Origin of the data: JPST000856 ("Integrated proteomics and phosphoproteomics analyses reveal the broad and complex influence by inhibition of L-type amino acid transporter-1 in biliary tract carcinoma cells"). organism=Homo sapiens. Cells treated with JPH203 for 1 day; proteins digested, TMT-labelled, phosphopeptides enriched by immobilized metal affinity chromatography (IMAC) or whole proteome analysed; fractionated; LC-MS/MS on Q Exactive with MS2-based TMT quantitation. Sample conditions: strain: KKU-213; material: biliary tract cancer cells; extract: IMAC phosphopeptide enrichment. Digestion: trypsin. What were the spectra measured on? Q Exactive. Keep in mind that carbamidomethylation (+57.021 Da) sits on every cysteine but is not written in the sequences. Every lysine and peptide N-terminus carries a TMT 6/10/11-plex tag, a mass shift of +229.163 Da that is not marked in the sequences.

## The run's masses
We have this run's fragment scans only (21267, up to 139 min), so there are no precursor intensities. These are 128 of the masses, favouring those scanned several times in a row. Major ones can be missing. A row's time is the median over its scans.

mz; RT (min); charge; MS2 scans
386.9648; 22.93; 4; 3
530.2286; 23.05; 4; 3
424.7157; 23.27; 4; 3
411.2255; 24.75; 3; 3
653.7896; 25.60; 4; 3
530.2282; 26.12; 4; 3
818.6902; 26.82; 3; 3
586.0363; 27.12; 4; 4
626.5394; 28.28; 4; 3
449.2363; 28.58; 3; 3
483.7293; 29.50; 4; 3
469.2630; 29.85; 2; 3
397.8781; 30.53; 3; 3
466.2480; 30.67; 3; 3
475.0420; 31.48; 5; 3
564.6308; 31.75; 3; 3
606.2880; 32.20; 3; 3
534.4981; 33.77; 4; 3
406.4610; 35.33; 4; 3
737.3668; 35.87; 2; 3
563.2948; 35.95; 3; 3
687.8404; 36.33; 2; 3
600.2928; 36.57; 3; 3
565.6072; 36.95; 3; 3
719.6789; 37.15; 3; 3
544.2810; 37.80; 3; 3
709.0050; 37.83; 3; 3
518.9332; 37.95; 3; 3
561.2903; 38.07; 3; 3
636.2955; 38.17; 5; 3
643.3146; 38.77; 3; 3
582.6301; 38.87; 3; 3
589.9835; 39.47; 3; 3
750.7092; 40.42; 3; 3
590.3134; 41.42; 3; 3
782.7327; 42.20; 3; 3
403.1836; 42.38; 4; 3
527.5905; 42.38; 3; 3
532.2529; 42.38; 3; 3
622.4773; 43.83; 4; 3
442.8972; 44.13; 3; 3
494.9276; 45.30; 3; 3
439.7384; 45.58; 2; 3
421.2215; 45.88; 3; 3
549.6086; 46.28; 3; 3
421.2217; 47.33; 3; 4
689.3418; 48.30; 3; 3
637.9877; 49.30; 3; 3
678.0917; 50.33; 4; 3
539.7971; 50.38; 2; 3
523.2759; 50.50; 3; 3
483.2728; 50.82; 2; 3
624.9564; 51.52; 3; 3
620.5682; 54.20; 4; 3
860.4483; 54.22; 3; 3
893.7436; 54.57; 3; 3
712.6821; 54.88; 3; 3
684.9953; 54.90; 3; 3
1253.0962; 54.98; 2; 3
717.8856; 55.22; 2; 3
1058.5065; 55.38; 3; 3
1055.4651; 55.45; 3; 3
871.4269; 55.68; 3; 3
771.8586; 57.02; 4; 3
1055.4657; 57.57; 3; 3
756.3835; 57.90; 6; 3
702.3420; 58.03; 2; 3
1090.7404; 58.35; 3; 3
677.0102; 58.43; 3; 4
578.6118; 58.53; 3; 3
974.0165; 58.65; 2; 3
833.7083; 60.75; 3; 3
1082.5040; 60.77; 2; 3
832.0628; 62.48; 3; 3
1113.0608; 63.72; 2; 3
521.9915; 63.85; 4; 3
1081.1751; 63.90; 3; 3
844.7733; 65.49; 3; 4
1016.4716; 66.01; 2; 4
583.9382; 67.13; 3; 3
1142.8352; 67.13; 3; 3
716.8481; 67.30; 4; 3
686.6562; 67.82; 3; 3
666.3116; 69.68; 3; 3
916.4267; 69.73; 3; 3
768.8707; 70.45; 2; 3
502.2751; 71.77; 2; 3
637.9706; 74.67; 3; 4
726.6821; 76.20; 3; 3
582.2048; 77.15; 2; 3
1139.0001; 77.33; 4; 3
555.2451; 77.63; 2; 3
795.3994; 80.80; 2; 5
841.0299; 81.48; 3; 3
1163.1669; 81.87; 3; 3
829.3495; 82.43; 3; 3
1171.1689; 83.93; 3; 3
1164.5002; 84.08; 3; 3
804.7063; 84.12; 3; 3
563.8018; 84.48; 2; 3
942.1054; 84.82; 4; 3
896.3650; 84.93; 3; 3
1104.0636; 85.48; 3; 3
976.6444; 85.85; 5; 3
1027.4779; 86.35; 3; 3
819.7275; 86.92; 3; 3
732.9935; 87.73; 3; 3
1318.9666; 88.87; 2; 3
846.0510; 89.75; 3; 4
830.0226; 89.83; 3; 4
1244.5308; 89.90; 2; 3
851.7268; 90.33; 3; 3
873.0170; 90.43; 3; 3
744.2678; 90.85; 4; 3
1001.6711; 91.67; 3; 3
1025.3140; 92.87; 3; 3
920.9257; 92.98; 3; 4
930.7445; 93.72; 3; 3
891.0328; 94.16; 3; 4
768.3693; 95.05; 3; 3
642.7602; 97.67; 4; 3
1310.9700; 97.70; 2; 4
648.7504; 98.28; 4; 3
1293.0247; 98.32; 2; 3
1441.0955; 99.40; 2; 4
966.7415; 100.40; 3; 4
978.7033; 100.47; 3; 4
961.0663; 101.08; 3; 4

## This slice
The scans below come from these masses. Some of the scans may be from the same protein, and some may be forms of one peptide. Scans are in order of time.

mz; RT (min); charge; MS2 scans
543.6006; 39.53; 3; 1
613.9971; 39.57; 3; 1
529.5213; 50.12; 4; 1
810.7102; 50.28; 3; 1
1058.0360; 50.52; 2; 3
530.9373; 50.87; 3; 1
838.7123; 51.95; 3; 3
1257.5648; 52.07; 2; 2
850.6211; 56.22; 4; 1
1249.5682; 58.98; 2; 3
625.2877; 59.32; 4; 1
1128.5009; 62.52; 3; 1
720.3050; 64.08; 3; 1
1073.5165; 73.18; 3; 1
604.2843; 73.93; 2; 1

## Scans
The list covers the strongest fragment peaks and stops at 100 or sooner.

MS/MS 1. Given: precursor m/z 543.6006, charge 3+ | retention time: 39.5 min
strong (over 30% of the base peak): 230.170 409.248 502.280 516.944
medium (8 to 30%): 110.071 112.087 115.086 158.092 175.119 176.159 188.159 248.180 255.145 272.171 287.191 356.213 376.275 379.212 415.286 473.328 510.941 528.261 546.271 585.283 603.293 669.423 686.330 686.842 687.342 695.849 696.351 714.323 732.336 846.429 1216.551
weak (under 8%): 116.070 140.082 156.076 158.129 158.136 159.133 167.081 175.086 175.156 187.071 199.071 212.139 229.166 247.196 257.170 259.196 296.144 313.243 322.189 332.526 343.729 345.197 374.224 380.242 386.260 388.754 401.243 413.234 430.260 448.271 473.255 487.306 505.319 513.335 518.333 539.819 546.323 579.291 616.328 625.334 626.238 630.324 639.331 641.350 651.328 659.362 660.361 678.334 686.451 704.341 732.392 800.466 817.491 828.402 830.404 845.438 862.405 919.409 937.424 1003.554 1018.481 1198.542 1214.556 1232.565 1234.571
Call: GS(+79.97)GDGEMGKPR
Estimated probability: 99%
Source protein: GDP-mannose 4,6 dehydratase (GMDS, O60547)
Annotated peaks: 112.087 -> R-17 immonium | 158.092 -> y1-17 | 175.119 -> y1 | 230.170 -> intact tag | 255.145 -> y2-17 | 259.196 -> a1 | 272.171 -> y2 | 287.191 -> b1 | 343.729 -> y4^2+ | 356.213 -> b2-98 | 409.248 -> y5^2+ | 413.234 -> b3-98 | 502.280 -> y7^2+ | 510.941 -> prec-98^3+ | 528.261 -> b4-98 | 546.323 -> internal-MGK | 585.283 -> b5-98 | 626.238 -> b4 | 630.324 -> b9-98^2+ | 669.423 -> y4-17 | 686.451 -> y4 | 714.323 -> b6-98 | 800.466 -> y5-17 | 817.491 -> y5 | 1003.554 -> y7

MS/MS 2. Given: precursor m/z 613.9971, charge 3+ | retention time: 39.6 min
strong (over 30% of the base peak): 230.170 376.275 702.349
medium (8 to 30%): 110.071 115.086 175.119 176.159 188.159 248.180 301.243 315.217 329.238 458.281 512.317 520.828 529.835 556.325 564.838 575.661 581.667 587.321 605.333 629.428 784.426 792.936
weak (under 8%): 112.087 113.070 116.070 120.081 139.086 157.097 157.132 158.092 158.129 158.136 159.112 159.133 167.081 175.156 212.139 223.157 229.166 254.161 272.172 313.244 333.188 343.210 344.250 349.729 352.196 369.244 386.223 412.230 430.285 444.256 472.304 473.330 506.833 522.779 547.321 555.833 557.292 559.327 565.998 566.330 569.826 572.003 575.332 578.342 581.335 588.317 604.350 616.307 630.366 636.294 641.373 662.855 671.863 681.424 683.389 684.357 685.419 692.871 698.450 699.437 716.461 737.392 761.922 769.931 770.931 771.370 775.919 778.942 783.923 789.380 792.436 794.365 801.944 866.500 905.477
Call: VEEN(+0.98)S(+79.97)VRSPRK
Estimated probability: 90%
Source protein: PHD finger protein 3 (PHF3, Q92576)
Annotated peaks: 112.087 -> R-17 immonium | 230.170 -> intact tag | 301.243 -> a1 | 315.217 -> y3^2+ | 329.238 -> b1 | 343.210 -> internal-VRS | 349.729 -> y4-18^2+ | 376.275 -> y1 | 430.285 -> a2 | 458.281 -> b2 | 520.828 -> y7-98^2+ | 557.292 -> b8-98^2+ | 559.327 -> a3 | 578.342 -> y8-98^2+ | 581.335 -> prec-98^3+ | 581.667 -> prec-98^3+ isotope | 587.321 -> b3 | 629.428 -> y3 | 698.450 -> y4-18 | 699.437 -> y4-17 | 702.349 -> b4 | 716.461 -> y4 | 771.370 -> b5-98

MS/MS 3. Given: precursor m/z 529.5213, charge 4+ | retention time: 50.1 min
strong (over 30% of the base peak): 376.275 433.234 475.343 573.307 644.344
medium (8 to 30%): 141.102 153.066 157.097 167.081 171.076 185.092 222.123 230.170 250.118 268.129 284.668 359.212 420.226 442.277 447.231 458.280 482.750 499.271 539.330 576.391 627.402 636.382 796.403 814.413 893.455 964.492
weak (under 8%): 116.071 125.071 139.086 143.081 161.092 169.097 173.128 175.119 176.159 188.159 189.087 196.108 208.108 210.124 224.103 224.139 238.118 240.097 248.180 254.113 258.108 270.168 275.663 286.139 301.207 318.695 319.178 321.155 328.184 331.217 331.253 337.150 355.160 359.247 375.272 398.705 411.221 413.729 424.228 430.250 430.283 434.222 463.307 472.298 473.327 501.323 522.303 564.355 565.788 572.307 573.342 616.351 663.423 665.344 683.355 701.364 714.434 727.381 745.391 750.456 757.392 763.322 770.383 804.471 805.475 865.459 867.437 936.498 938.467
Call: EVDATS(+79.97)PAPSTSSTVK
Estimated probability: 85%
Not ruled out: EVDATSPAPS(+79.97)TSSTVK 5%
Source protein: Gamma-interferon-inducible protein 16 (IFI16, Q16666)
Annotated peaks under the best match: 230.170 -> intact tag | 286.139 -> internal-VDA | 331.217 -> a1 | 359.212 -> b1 | 359.247 -> y1-17 | 376.275 -> y1 | 430.283 -> a2 | 458.280 -> b2 | 475.343 -> y2 | 573.307 -> b3 | 576.391 -> y3 | 616.351 -> a4 | 644.344 -> b4 | 663.423 -> y4 | 727.381 -> b5-18 | 745.391 -> b5 | 750.456 -> y5 | 814.413 -> b6-98

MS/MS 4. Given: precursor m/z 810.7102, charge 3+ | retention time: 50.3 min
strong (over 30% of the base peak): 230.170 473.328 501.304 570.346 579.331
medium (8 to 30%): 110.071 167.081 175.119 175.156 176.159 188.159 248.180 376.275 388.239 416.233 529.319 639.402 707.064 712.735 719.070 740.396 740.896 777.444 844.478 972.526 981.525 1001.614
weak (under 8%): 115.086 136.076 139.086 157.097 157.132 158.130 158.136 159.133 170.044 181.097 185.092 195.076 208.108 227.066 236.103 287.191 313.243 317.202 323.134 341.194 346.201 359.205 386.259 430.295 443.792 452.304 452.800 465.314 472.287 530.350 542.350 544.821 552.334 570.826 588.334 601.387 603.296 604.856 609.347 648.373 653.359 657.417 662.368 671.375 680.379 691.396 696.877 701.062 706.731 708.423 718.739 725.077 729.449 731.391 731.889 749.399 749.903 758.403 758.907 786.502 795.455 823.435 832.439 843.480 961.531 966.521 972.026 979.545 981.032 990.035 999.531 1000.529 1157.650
Call: GEIKDSS(+79.97)PSSS(+79.97)PS(+79.97)PK
Estimated probability: 50%
Not ruled out: GEIKDSS(+79.97)PSS(+79.97)SPS(+79.97)PK 20%; GEIKDSS(+79.97)PSS(+79.97)S(+79.97)PSPK 15%
Source protein: Rab11 family-interacting protein 1 (RAB11FIP1, Q6WKZ4)
Annotated peaks under the best match: 230.170 -> intact tag | 287.191 -> b1 | 376.275 -> y1 | 388.239 -> a2 | 416.233 -> b2 | 443.792 -> b4^2+ | 473.328 -> y2 | 501.304 -> b5^2+ | 529.319 -> b3 | 542.350 -> y3-98 | 544.821 -> b6^2+ | 579.331 -> b7-98^2+ | 639.402 -> y4-98 | 671.375 -> b9-98^2+ | 1157.650 -> b7-98

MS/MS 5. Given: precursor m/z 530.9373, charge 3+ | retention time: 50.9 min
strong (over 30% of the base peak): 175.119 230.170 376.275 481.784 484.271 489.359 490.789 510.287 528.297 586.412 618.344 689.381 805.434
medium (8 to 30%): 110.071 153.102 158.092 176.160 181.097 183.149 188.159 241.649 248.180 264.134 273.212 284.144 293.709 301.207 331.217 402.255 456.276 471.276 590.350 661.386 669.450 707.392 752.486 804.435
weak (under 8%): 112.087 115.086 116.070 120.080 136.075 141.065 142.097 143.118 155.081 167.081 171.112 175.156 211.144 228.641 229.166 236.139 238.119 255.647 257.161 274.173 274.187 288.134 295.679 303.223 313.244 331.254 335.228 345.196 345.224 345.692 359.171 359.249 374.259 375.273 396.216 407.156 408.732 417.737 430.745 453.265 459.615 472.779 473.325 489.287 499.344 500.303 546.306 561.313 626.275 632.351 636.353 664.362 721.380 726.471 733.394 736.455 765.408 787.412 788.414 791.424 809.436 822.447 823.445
Call: ATSGPT(+79.97)T(+79.97)PLK
Estimated probability: 85%
Not ruled out: ATS(+79.97)GPTT(+79.97)PLK 10%
Source protein: Uncharacterized protein C6orf132 (C6orf132, Q5T0Z8)
Annotated peaks under the best match: 230.170 -> intact tag | 273.212 -> a1 | 293.709 -> y3^2+ | 301.207 -> b1 | 335.228 -> y4-98^2+ | 359.249 -> y1-17 | 374.259 -> a2 | 376.275 -> y1 | 402.255 -> b2 | 471.276 -> b3-18 | 489.287 -> b3 | 489.359 -> y2 | 528.297 -> b4-18 | 546.306 -> b4 | 586.412 -> y3 | 669.450 -> y4-98

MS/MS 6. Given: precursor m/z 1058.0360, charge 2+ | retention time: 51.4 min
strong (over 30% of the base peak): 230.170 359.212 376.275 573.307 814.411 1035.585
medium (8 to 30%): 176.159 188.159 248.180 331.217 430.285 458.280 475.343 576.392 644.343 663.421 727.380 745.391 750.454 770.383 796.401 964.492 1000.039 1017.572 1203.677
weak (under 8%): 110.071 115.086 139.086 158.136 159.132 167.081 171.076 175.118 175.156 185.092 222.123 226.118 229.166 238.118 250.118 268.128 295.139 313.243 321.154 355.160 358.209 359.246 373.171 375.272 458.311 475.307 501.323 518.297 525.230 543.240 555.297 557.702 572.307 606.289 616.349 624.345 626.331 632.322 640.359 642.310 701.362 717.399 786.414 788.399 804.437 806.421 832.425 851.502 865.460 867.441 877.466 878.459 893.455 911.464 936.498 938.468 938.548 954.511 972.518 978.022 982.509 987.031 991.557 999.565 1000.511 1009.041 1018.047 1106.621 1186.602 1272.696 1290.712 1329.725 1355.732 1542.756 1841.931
The same neutral mass as scan 3, at another charge. The peaks in common include that scan's b3, b4, b5, y1, y2, y3, y4 and y5.
Call: EVDATS(+79.97)PAPSTSSTVK
Estimated probability: 98%
Source protein: Gamma-interferon-inducible protein 16 (IFI16, Q16666)
Annotated peaks: 167.081 -> internal-PS-18 | 185.092 -> internal-PS | 230.170 -> intact tag | 331.217 -> a1 | 359.212 -> b1 | 359.246 -> y1-17 | 373.171 -> internal-PSTS | 376.275 -> y1 | 430.285 -> a2 | 458.280 -> b2 | 475.343 -> y2 | 518.297 -> y8^2+ | 555.297 -> b3-18 | 573.307 -> b3 | 576.392 -> y3 | 616.349 -> a4 | 626.331 -> b4-18 | 644.343 -> b4 | 663.421 -> y4 | 717.399 -> a5 | 727.380 -> b5-18 | 745.391 -> b5 | 750.454 -> y5 | 814.411 -> b6-98 | 851.502 -> y6 | 911.464 -> b7-98 | 982.509 -> b8-98 | 1009.041 -> prec-98^2+ | 1017.572 -> y8-18 | 1035.585 -> y8 | 1106.621 -> y9 | 1203.677 -> y10 | 1272.696 -> y11-98 | 1542.756 -> y13

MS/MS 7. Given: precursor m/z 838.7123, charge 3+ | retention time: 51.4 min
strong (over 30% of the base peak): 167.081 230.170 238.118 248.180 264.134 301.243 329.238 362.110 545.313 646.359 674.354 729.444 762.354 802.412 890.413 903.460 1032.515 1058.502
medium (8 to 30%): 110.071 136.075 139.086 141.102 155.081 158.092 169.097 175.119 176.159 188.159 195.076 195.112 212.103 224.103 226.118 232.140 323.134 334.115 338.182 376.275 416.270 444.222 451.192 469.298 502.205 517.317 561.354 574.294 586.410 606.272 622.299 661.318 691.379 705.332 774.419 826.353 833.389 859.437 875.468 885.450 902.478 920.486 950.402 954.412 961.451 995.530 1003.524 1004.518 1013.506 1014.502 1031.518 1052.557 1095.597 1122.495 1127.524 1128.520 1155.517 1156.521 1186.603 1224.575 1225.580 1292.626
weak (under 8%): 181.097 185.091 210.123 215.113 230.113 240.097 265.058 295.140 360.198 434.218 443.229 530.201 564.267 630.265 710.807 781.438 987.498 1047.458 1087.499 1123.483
Call: VSEEQTQPPS(+79.97)PAGAGM(+15.99)STAMGR
Estimated probability: 99%
Source protein: Gamma-interferon-inducible protein 16 (IFI16, Q16666)
Annotated peaks: 158.092 -> y1-17 | 175.119 -> y1 | 215.113 -> y2-17 | 226.118 -> internal-PAG | 230.170 -> intact tag | 232.140 -> y2 | 301.243 -> a1 | 329.238 -> b1 | 362.110 -> internal-PPS(+79.97) | 416.270 -> b2 | 434.218 -> y4 | 517.317 -> a3 | 530.201 -> internal-PPS(+79.97)PA | 545.313 -> b3 | 622.299 -> y6 | 646.359 -> a4 | 674.354 -> b4 | 705.332 -> y7-64 | 762.354 -> y8-64 | 774.419 -> a5 | 802.412 -> b5 | 826.353 -> y8 | 833.389 -> y9-64 | 875.468 -> a6 | 885.450 -> b6-18 | 890.413 -> y10-64 | 903.460 -> b6 | 954.412 -> y10 | 961.451 -> y11-64 | 1003.524 -> a7 | 1013.506 -> b7-18 | 1014.502 -> b7-18 isotope | 1031.518 -> b7 | 1032.515 -> b7 isotope | 1058.502 -> y12-64 | 1122.495 -> y12

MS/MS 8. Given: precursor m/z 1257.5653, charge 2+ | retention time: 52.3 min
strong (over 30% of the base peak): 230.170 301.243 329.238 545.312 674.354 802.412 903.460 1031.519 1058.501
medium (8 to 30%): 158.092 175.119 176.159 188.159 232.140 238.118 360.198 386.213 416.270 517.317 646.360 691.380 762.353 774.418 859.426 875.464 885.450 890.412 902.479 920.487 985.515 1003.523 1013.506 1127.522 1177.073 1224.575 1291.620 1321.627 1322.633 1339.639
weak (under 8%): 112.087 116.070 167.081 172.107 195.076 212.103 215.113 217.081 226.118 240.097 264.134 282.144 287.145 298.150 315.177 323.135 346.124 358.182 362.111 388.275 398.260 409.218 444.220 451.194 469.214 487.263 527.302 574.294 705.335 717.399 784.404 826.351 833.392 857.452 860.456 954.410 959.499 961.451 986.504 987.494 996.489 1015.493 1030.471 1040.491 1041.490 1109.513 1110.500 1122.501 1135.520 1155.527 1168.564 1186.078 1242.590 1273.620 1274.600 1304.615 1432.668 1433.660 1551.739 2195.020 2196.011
The same neutral mass as scan 7, in a different charge state. Recurring here: scan 7's b5, b6, b7, y1, y2, y8, y10 and y12.
Call: VSEEQTQPPS(+79.97)PAGAGM(+15.99)STAMGR
Estimated probability: 75%
Not ruled out: VSEEQTQPPS(+79.97)PAGAGMSTAM(+15.99)GR 20%
Source protein: Gamma-interferon-inducible protein 16 (IFI16, Q16666)
Annotated peaks under the best match: 112.087 -> R-17 immonium | 158.092 -> y1-17 | 175.119 -> y1 | 215.113 -> y2-17 | 217.081 -> internal-SE | 226.118 -> internal-QP | 230.170 -> intact tag | 232.140 -> y2 | 301.243 -> a1 | 329.238 -> b1 | 346.124 -> internal-SEE | 362.111 -> internal-PPS(+79.97) | 388.275 -> a2 | 398.260 -> b2-18 | 416.270 -> b2 | 517.317 -> a3 | 527.302 -> b3-18 | 545.312 -> b3 | 646.360 -> a4 | 674.354 -> b4 | 705.335 -> y7-64 | 762.353 -> y8-64 | 774.418 -> a5 | 784.404 -> b5-18 | 802.412 -> b5 | 826.351 -> y8 | 833.392 -> y9-64 | 875.464 -> a6 | 885.450 -> b6-18 | 890.412 -> y10-64 | 903.460 -> b6 | 954.410 -> y10 | 961.451 -> y11-64 | 1003.523 -> a7 | 1013.506 -> b7-18 | 1031.519 -> b7 | 1058.501 -> y12-64 | 1122.501 -> y12

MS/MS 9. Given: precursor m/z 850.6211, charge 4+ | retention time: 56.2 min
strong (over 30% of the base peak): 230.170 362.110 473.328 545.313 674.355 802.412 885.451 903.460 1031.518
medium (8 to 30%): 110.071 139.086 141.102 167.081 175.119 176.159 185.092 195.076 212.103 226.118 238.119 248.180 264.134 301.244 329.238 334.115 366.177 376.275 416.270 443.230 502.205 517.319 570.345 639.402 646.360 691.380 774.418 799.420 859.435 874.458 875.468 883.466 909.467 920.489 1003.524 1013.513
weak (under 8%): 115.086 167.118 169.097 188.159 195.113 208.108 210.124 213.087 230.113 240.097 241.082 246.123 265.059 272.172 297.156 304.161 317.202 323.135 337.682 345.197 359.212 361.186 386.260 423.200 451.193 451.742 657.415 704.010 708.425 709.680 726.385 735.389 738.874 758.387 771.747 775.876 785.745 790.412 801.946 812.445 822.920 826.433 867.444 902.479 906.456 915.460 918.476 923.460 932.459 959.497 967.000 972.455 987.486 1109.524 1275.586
Call: VSEEQTQPPS(+79.97)PAGAGM(+15.99)STAMGRS(+79.97)PS(+79.97)PK
Estimated probability: 30%
Not ruled out: VSEEQTQPPSPAGAGM(+15.99)S(+79.97)TAMGRS(+79.97)PS(+79.97)PK 10%; VSEEQTQPPSPAGAGM(+15.99)ST(+79.97)AMGRS(+79.97)PS(+79.97)PK 10%; VSEEQTQPPS(+79.97)PAGAGM(+15.99)S(+79.97)TAMGRS(+79.97)PSPK 10%
Source protein: Gamma-interferon-inducible protein 16 (IFI16, Q16666), if the peptide is right
Annotated peaks under the best match: 226.118 -> internal-PAG | 230.170 -> intact tag | 297.156 -> internal-PAGA | 301.244 -> a1 | 329.238 -> b1 | 362.110 -> internal-PPS(+79.97) | 376.275 -> y1 | 416.270 -> b2 | 473.328 -> y2 | 517.319 -> a3 | 545.313 -> b3 | 639.402 -> y4-98 | 646.360 -> a4 | 674.355 -> b4 | 774.418 -> a5 | 802.412 -> b5 | 875.468 -> a6 | 885.451 -> b6-18 | 903.460 -> b6 | 1003.524 -> a7 | 1013.513 -> b7-18 | 1031.518 -> b7

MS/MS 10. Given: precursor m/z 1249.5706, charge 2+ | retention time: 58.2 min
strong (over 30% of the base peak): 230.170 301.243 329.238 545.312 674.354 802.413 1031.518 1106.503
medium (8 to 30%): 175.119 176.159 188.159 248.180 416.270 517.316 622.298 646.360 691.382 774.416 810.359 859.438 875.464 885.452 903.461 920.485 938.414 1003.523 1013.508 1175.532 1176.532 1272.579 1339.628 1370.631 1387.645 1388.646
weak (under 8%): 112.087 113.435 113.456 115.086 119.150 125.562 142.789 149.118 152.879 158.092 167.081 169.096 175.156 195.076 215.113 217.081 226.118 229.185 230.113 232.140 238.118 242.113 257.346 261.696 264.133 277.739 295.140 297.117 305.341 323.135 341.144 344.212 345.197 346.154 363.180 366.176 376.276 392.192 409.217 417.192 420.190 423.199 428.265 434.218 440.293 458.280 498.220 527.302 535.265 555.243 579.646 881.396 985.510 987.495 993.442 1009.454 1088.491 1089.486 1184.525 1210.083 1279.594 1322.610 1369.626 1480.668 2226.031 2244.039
Relative to scan 7, the neutral mass is about 15.99 Da lighter. Recurring here: that scan's b4, b5, b6, b7, y1, y2, y4 and y6. Moved by the same mass: that scan's y8 to 810.359, y10 to 938.414, y12 to 1106.503.
Call: VSEEQTQPPS(+79.97)PAGAGMSTAMGR
Estimated probability: 99%
Source protein: Gamma-interferon-inducible protein 16 (IFI16, Q16666)
Annotated peaks: 112.087 -> R-17 immonium | 158.092 -> y1-17 | 169.096 -> internal-PA | 175.119 -> y1 | 215.113 -> y2-17 | 217.081 -> internal-SE | 226.118 -> internal-QP | 230.113 -> internal-QT | 230.170 -> intact tag | 232.140 -> y2 | 301.243 -> a1 | 329.238 -> b1 | 346.154 -> y3-17 | 363.180 -> y3 | 416.270 -> b2 | 417.192 -> y4-17 | 434.218 -> y4 | 517.316 -> a3 | 527.302 -> b3-18 | 535.265 -> y5 | 545.312 -> b3 | 622.298 -> y6 | 646.360 -> a4 | 674.354 -> b4 | 774.416 -> a5 | 802.413 -> b5 | 810.359 -> y8 | 875.464 -> a6 | 881.396 -> y9 | 885.452 -> b6-18 | 903.461 -> b6 | 938.414 -> y10 | 1003.523 -> a7 | 1009.454 -> y11 | 1013.508 -> b7-18 | 1031.518 -> b7 | 1088.491 -> y12-18 | 1089.486 -> y12-17 | 1106.503 -> y12 | 1175.532 -> y13-98 | 1176.532 -> y13-98 isotope | 1272.579 -> y14-98 | 1369.626 -> y15-98 | 2226.031 -> b21-98

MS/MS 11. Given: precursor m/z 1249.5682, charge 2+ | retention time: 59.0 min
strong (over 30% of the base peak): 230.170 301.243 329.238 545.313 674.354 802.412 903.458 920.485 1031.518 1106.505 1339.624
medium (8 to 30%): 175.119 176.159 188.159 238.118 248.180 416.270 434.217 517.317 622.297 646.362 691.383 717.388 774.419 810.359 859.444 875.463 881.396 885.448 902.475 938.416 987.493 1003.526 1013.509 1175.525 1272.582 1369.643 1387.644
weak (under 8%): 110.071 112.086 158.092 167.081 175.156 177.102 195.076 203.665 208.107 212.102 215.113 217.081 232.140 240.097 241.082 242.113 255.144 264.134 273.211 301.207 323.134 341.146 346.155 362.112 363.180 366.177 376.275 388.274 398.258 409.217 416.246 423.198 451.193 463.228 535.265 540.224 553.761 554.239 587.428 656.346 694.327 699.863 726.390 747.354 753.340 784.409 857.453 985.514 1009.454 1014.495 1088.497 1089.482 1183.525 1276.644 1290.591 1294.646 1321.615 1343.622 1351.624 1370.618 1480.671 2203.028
The same precursor as scan 10. Recurring here: scan 10's y4, y5, y6, y8, y9, y10, y11 and y12.
Call: VSEEQTQPPS(+79.97)PAGAGMSTAMGR
Estimated probability: 99%
Source protein: Gamma-interferon-inducible protein 16 (IFI16, Q16666)
Annotated peaks: 112.086 -> R-17 immonium | 158.092 -> y1-17 | 175.119 -> y1 | 215.113 -> y2-17 | 217.081 -> internal-SE | 230.170 -> intact tag | 232.140 -> y2 | 301.243 -> a1 | 329.238 -> b1 | 346.155 -> y3-17 | 362.112 -> internal-PPS(+79.97) | 363.180 -> y3 | 388.274 -> a2 | 398.258 -> b2-18 | 416.270 -> b2 | 434.217 -> y4 | 517.317 -> a3 | 535.265 -> y5 | 545.313 -> b3 | 553.761 -> y12^2+ | 622.297 -> y6 | 646.362 -> a4 | 656.346 -> b4-18 | 674.354 -> b4 | 753.340 -> y7 | 774.419 -> a5 | 784.409 -> b5-18 | 802.412 -> b5 | 810.359 -> y8 | 875.463 -> a6 | 881.396 -> y9 | 885.448 -> b6-18 | 903.458 -> b6 | 938.416 -> y10 | 1003.526 -> a7 | 1009.454 -> y11 | 1013.509 -> b7-18 | 1014.495 -> b7-17 | 1031.518 -> b7 | 1088.497 -> y12-18 | 1089.482 -> y12-17 | 1106.505 -> y12 | 1175.525 -> y13-98 | 1272.582 -> y14-98 | 1294.646 -> b10-98 | 1369.643 -> y15-98

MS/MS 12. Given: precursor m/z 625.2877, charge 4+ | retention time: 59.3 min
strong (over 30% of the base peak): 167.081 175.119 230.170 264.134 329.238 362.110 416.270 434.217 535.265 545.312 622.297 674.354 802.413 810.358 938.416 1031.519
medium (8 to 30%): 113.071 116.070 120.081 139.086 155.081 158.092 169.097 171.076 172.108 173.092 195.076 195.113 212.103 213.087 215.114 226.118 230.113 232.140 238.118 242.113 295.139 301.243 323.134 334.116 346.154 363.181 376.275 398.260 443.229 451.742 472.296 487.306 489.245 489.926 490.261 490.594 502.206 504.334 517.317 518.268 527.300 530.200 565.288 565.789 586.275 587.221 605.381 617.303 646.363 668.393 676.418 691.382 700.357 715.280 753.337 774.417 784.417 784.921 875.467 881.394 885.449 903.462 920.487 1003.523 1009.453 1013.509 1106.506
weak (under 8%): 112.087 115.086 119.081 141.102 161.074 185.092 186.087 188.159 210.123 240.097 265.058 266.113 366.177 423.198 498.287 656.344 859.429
The same neutral mass as scan 11, in a different charge state and at about the same time. The peaks in common include that scan's y5, y6, y7, y8, y9, y10, y11 and y12.
Call: VSEEQTQPPS(+79.97)PAGAGMSTAMGR
Estimated probability: 99%
Source protein: Gamma-interferon-inducible protein 16 (IFI16, Q16666)
Annotated peaks: 112.087 -> R-17 immonium | 141.102 -> internal-PA-28 | 155.081 -> internal-TA-18 | 158.092 -> y1-17 | 169.097 -> internal-PA | 173.092 -> internal-TA | 175.119 -> y1 | 186.087 -> internal-GAG | 195.113 -> internal-PP | 212.103 -> internal-QT-18 | 215.114 -> y2-17 | 226.118 -> internal-QP | 230.113 -> internal-QT | 230.170 -> intact tag | 232.140 -> y2 | 265.058 -> internal-PS(+79.97) | 301.243 -> a1 | 329.238 -> b1 | 346.154 -> y3-17 | 362.110 -> internal-PPS(+79.97) | 363.181 -> y3 | 398.260 -> b2-18 | 416.270 -> b2 | 434.217 -> y4 | 517.317 -> a3 | 527.300 -> b3-18 | 530.200 -> internal-PPS(+79.97)PA | 535.265 -> y5 | 545.312 -> b3 | 587.221 -> internal-PPS(+79.97)PAG | 622.297 -> y6 | 646.363 -> a4 | 656.344 -> b4-18 | 674.354 -> b4 | 753.337 -> y7 | 774.417 -> a5 | 802.413 -> b5 | 810.358 -> y8 | 875.467 -> a6 | 881.394 -> y9 | 885.449 -> b6-18 | 903.462 -> b6 | 938.416 -> y10 | 1003.523 -> a7 | 1009.453 -> y11 | 1013.509 -> b7-18 | 1031.519 -> b7 | 1106.506 -> y12

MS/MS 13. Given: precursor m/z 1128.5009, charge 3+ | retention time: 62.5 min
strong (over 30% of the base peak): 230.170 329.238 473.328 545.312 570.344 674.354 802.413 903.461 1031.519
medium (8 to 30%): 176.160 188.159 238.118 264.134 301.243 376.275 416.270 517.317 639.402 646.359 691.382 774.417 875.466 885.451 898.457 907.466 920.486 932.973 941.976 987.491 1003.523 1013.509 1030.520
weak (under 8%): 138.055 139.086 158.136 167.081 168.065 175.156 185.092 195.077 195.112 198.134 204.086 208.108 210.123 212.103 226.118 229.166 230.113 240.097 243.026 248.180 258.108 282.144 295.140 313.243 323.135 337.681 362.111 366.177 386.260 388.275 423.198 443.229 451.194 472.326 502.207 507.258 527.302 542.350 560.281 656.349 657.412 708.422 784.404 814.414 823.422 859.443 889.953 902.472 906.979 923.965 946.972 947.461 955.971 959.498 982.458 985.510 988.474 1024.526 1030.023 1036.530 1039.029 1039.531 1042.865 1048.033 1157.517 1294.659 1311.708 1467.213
Call: VSEEQTQPPS(+79.97)PAGAGMSTAMGRS(+79.97)PS(+79.97)PK
Estimated probability: 40%
Not ruled out: VSEEQTQPPS(+79.97)PAGAGMS(+79.97)TAMGRS(+79.97)PSPK 10%; VSEEQTQPPSPAGAGMS(+79.97)TAMGRS(+79.97)PS(+79.97)PK 10%; VSEEQTQPPS(+79.97)PAGAGMST(+79.97)AMGRS(+79.97)PSPK 5%
Source protein: Gamma-interferon-inducible protein 16 (IFI16, Q16666), if the peptide is right
Annotated peaks under the best match: 195.112 -> internal-PP | 212.103 -> internal-QT-18 | 226.118 -> internal-QP | 230.113 -> internal-QT | 230.170 -> intact tag | 240.097 -> internal-EQ-18 | 258.108 -> internal-EQ | 301.243 -> a1 | 329.238 -> b1 | 362.111 -> internal-PPS(+79.97) | 376.275 -> y1 | 388.275 -> a2 | 416.270 -> b2 | 473.328 -> y2 | 517.317 -> a3 | 527.302 -> b3-18 | 542.350 -> y3-98 | 545.312 -> b3 | 639.402 -> y4-98 | 646.359 -> a4 | 656.349 -> b4-18 | 674.354 -> b4 | 774.417 -> a5 | 784.404 -> b5-18 | 802.413 -> b5 | 875.466 -> a6 | 885.451 -> b6-18 | 903.461 -> b6 | 1003.523 -> a7 | 1013.509 -> b7-18 | 1031.519 -> b7

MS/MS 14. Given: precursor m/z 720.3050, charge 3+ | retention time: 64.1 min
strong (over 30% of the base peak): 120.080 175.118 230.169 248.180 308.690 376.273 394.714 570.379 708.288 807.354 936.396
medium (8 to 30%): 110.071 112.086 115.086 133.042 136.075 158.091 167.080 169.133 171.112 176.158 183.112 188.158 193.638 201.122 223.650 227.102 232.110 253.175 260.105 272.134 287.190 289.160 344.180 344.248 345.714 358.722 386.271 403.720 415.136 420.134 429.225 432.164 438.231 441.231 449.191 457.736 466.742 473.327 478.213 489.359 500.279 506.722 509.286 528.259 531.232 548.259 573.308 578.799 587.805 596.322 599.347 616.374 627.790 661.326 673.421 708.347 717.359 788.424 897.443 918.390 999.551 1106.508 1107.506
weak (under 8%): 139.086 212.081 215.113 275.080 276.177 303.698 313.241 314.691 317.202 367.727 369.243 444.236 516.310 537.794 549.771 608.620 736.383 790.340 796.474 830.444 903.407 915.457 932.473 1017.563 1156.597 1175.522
Call: RFT(+79.97)GDS(+79.97)GIEVCVCNR
Estimated probability: 99%
Source protein: WW domain binding protein 1-like (WBP1L, Q9NX94)
Annotated peaks: 112.086 -> R-17 immonium | 120.080 -> F immonium | 133.042 -> C(cam) immonium | 158.091 -> y1-17 | 175.118 -> y1 | 193.638 -> b1^2+ | 230.169 -> intact tag | 272.134 -> y2-17 | 289.160 -> y2 | 308.690 -> b3-98^2+ | 386.271 -> b1 | 394.714 -> b5-98^2+ | 420.134 -> internal-CVC | 432.164 -> y3-17 | 449.191 -> y3 | 478.213 -> b6-98^2+ | 506.722 -> b7-98^2+ | 516.310 -> b2-17 | 531.232 -> y4-17 | 548.259 -> y4 | 616.374 -> b3-98 | 627.790 -> b9-98^2+ | 708.288 -> y5 | 788.424 -> b5-98 | 790.340 -> y6-17 | 807.354 -> y6 | 918.390 -> y7-18 | 936.396 -> y7 | 1106.508 -> y9 | 1107.506 -> y9 isotope | 1175.522 -> y10-98

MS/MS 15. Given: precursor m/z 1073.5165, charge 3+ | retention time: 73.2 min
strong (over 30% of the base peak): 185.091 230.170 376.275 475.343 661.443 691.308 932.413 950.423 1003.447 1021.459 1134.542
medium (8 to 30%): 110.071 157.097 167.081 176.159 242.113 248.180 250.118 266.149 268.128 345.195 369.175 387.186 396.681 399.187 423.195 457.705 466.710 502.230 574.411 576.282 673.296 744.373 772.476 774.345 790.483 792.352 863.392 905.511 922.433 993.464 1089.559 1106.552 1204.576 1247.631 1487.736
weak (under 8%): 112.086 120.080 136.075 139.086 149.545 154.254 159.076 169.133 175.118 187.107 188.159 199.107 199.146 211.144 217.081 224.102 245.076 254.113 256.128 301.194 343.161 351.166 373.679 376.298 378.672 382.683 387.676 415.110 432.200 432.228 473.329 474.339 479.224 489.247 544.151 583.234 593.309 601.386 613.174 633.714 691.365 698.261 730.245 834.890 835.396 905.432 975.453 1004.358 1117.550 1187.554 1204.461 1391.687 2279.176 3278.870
Call: DSGSDTASAIIPSTTPSVDS(+79.97)DDESVVK
Estimated probability: 99%
Source protein: Rab11 family-interacting protein 1 (RAB11FIP1, Q6WKZ4)
Annotated peaks: 157.097 -> internal-PS-28 | 159.076 -> internal-AS | 167.081 -> internal-PS-18 | 185.091 -> internal-PS | 187.107 -> internal-SV | 199.107 -> internal-TP | 211.144 -> internal-IP | 217.081 -> internal-DT | 230.170 -> intact tag | 245.076 -> internal-DE | 345.195 -> b1 | 376.275 -> y1 | 387.186 -> internal-PSTT | 399.187 -> internal-PSVD | 432.228 -> b2 | 475.343 -> y2 | 489.247 -> b3 | 574.411 -> y3 | 576.282 -> b4 | 661.443 -> y4 | 673.296 -> b5-18 | 691.308 -> b5 | 744.373 -> y12-98^2+ | 772.476 -> y5-18 | 774.345 -> b6-18 | 790.483 -> y5 | 792.352 -> b6 | 835.396 -> a7 | 863.392 -> b7 | 905.511 -> y6 | 922.433 -> a8 | 932.413 -> b8-18 | 950.423 -> b8 | 993.464 -> a9 | 1003.447 -> b9-18 | 1021.459 -> b9 | 1089.559 -> y8-98 | 1106.552 -> a10 | 1134.542 -> b10 | 1204.576 -> y9-98 | 1247.631 -> b11 | 1487.736 -> y12-98

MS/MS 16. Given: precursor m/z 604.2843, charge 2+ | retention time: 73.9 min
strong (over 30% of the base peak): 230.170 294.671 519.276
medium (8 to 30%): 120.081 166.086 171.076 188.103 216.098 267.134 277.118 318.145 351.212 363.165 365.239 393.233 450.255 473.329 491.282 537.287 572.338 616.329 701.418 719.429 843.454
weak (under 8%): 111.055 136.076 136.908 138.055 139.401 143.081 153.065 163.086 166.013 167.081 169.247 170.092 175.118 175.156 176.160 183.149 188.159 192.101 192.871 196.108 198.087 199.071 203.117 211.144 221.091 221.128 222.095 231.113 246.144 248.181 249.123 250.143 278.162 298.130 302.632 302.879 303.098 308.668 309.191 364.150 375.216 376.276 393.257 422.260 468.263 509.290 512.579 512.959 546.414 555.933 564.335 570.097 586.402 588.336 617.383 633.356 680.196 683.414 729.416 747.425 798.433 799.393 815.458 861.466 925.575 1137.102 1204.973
Call: YGS(+79.97)PINTF
Estimated probability: 98%
Source protein: Uncharacterized protein C6orf132 (C6orf132, Q5T0Z8)
Annotated peaks: 120.081 -> F immonium | 136.076 -> Y immonium | 166.086 -> y1 | 230.170 -> intact tag | 249.123 -> y2-18 | 267.134 -> y2 | 363.165 -> y3-18 | 364.150 -> y3-17 | 365.239 -> a1 | 393.233 -> b1 | 422.260 -> a2 | 450.255 -> b2 | 519.276 -> b3-98 | 616.329 -> b4-98 | 729.416 -> b5-98 | 843.454 -> b6-98

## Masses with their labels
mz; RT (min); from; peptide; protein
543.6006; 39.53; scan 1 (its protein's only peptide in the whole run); GS(+79.97)GDGEMGKPR; GMDS (rests on one peptide)
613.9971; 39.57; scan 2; VEEN(+0.98)S(+79.97)VRSPRK; PHF3
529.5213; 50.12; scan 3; EVDATS(+79.97)PAPSTSSTVK (site uncertain); IFI16
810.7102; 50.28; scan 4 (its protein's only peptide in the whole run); GEIKDSS(+79.97)PSSS(+79.97)PS(+79.97)PK (site uncertain); RAB11FIP1 (rests on one peptide)
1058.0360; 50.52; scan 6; EVDATS(+79.97)PAPSTSSTVK; IFI16
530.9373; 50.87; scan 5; ATSGPT(+79.97)T(+79.97)PLK (site uncertain); C6orf132
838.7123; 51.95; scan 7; VSEEQTQPPS(+79.97)PAGAGM(+15.99)STAMGR; IFI16
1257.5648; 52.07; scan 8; VSEEQTQPPS(+79.97)PAGAGM(+15.99)STAMGR (site uncertain); IFI16
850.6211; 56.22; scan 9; VSEEQTQPPS(+79.97)PAGAGM(+15.99)STAMGRS(+79.97)PS(+79.97)PK (only a guess); IFI16, if the peptide is right
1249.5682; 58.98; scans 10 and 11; VSEEQTQPPS(+79.97)PAGAGMSTAMGR; IFI16
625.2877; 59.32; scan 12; VSEEQTQPPS(+79.97)PAGAGMSTAMGR; IFI16
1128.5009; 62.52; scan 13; VSEEQTQPPS(+79.97)PAGAGMSTAMGRS(+79.97)PS(+79.97)PK (only a guess); IFI16, if the peptide is right
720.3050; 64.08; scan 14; RFT(+79.97)GDS(+79.97)GIEVCVCNR; WBP1L
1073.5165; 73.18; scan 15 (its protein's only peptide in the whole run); DSGSDTASAIIPSTTPSVDS(+79.97)DDESVVK; RAB11FIP1 (rests on one peptide)
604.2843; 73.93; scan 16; YGS(+79.97)PINTF; C6orf132

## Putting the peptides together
- Scans 3, 6, 7, 8, 10, 11 and 12: 2 peptides of Gamma-interferon-inducible protein 16 (IFI16, Q16666). These scans cover residues 101-116 and 144-165 of its 785 residues. Scans 9 and 13 may belong here too.
- Scans 4 and 15: 2 peptides of Rab11 family-interacting protein 1 (RAB11FIP1, Q6WKZ4). These scans cover residues 183-209 and 333-347 of its 1283 residues.
- Scans 5 and 16: 2 peptides of Uncharacterized protein C6orf132 (C6orf132, Q5T0Z8). These scans cover residues 675-684 and 1158-1165 of its 1188 residues.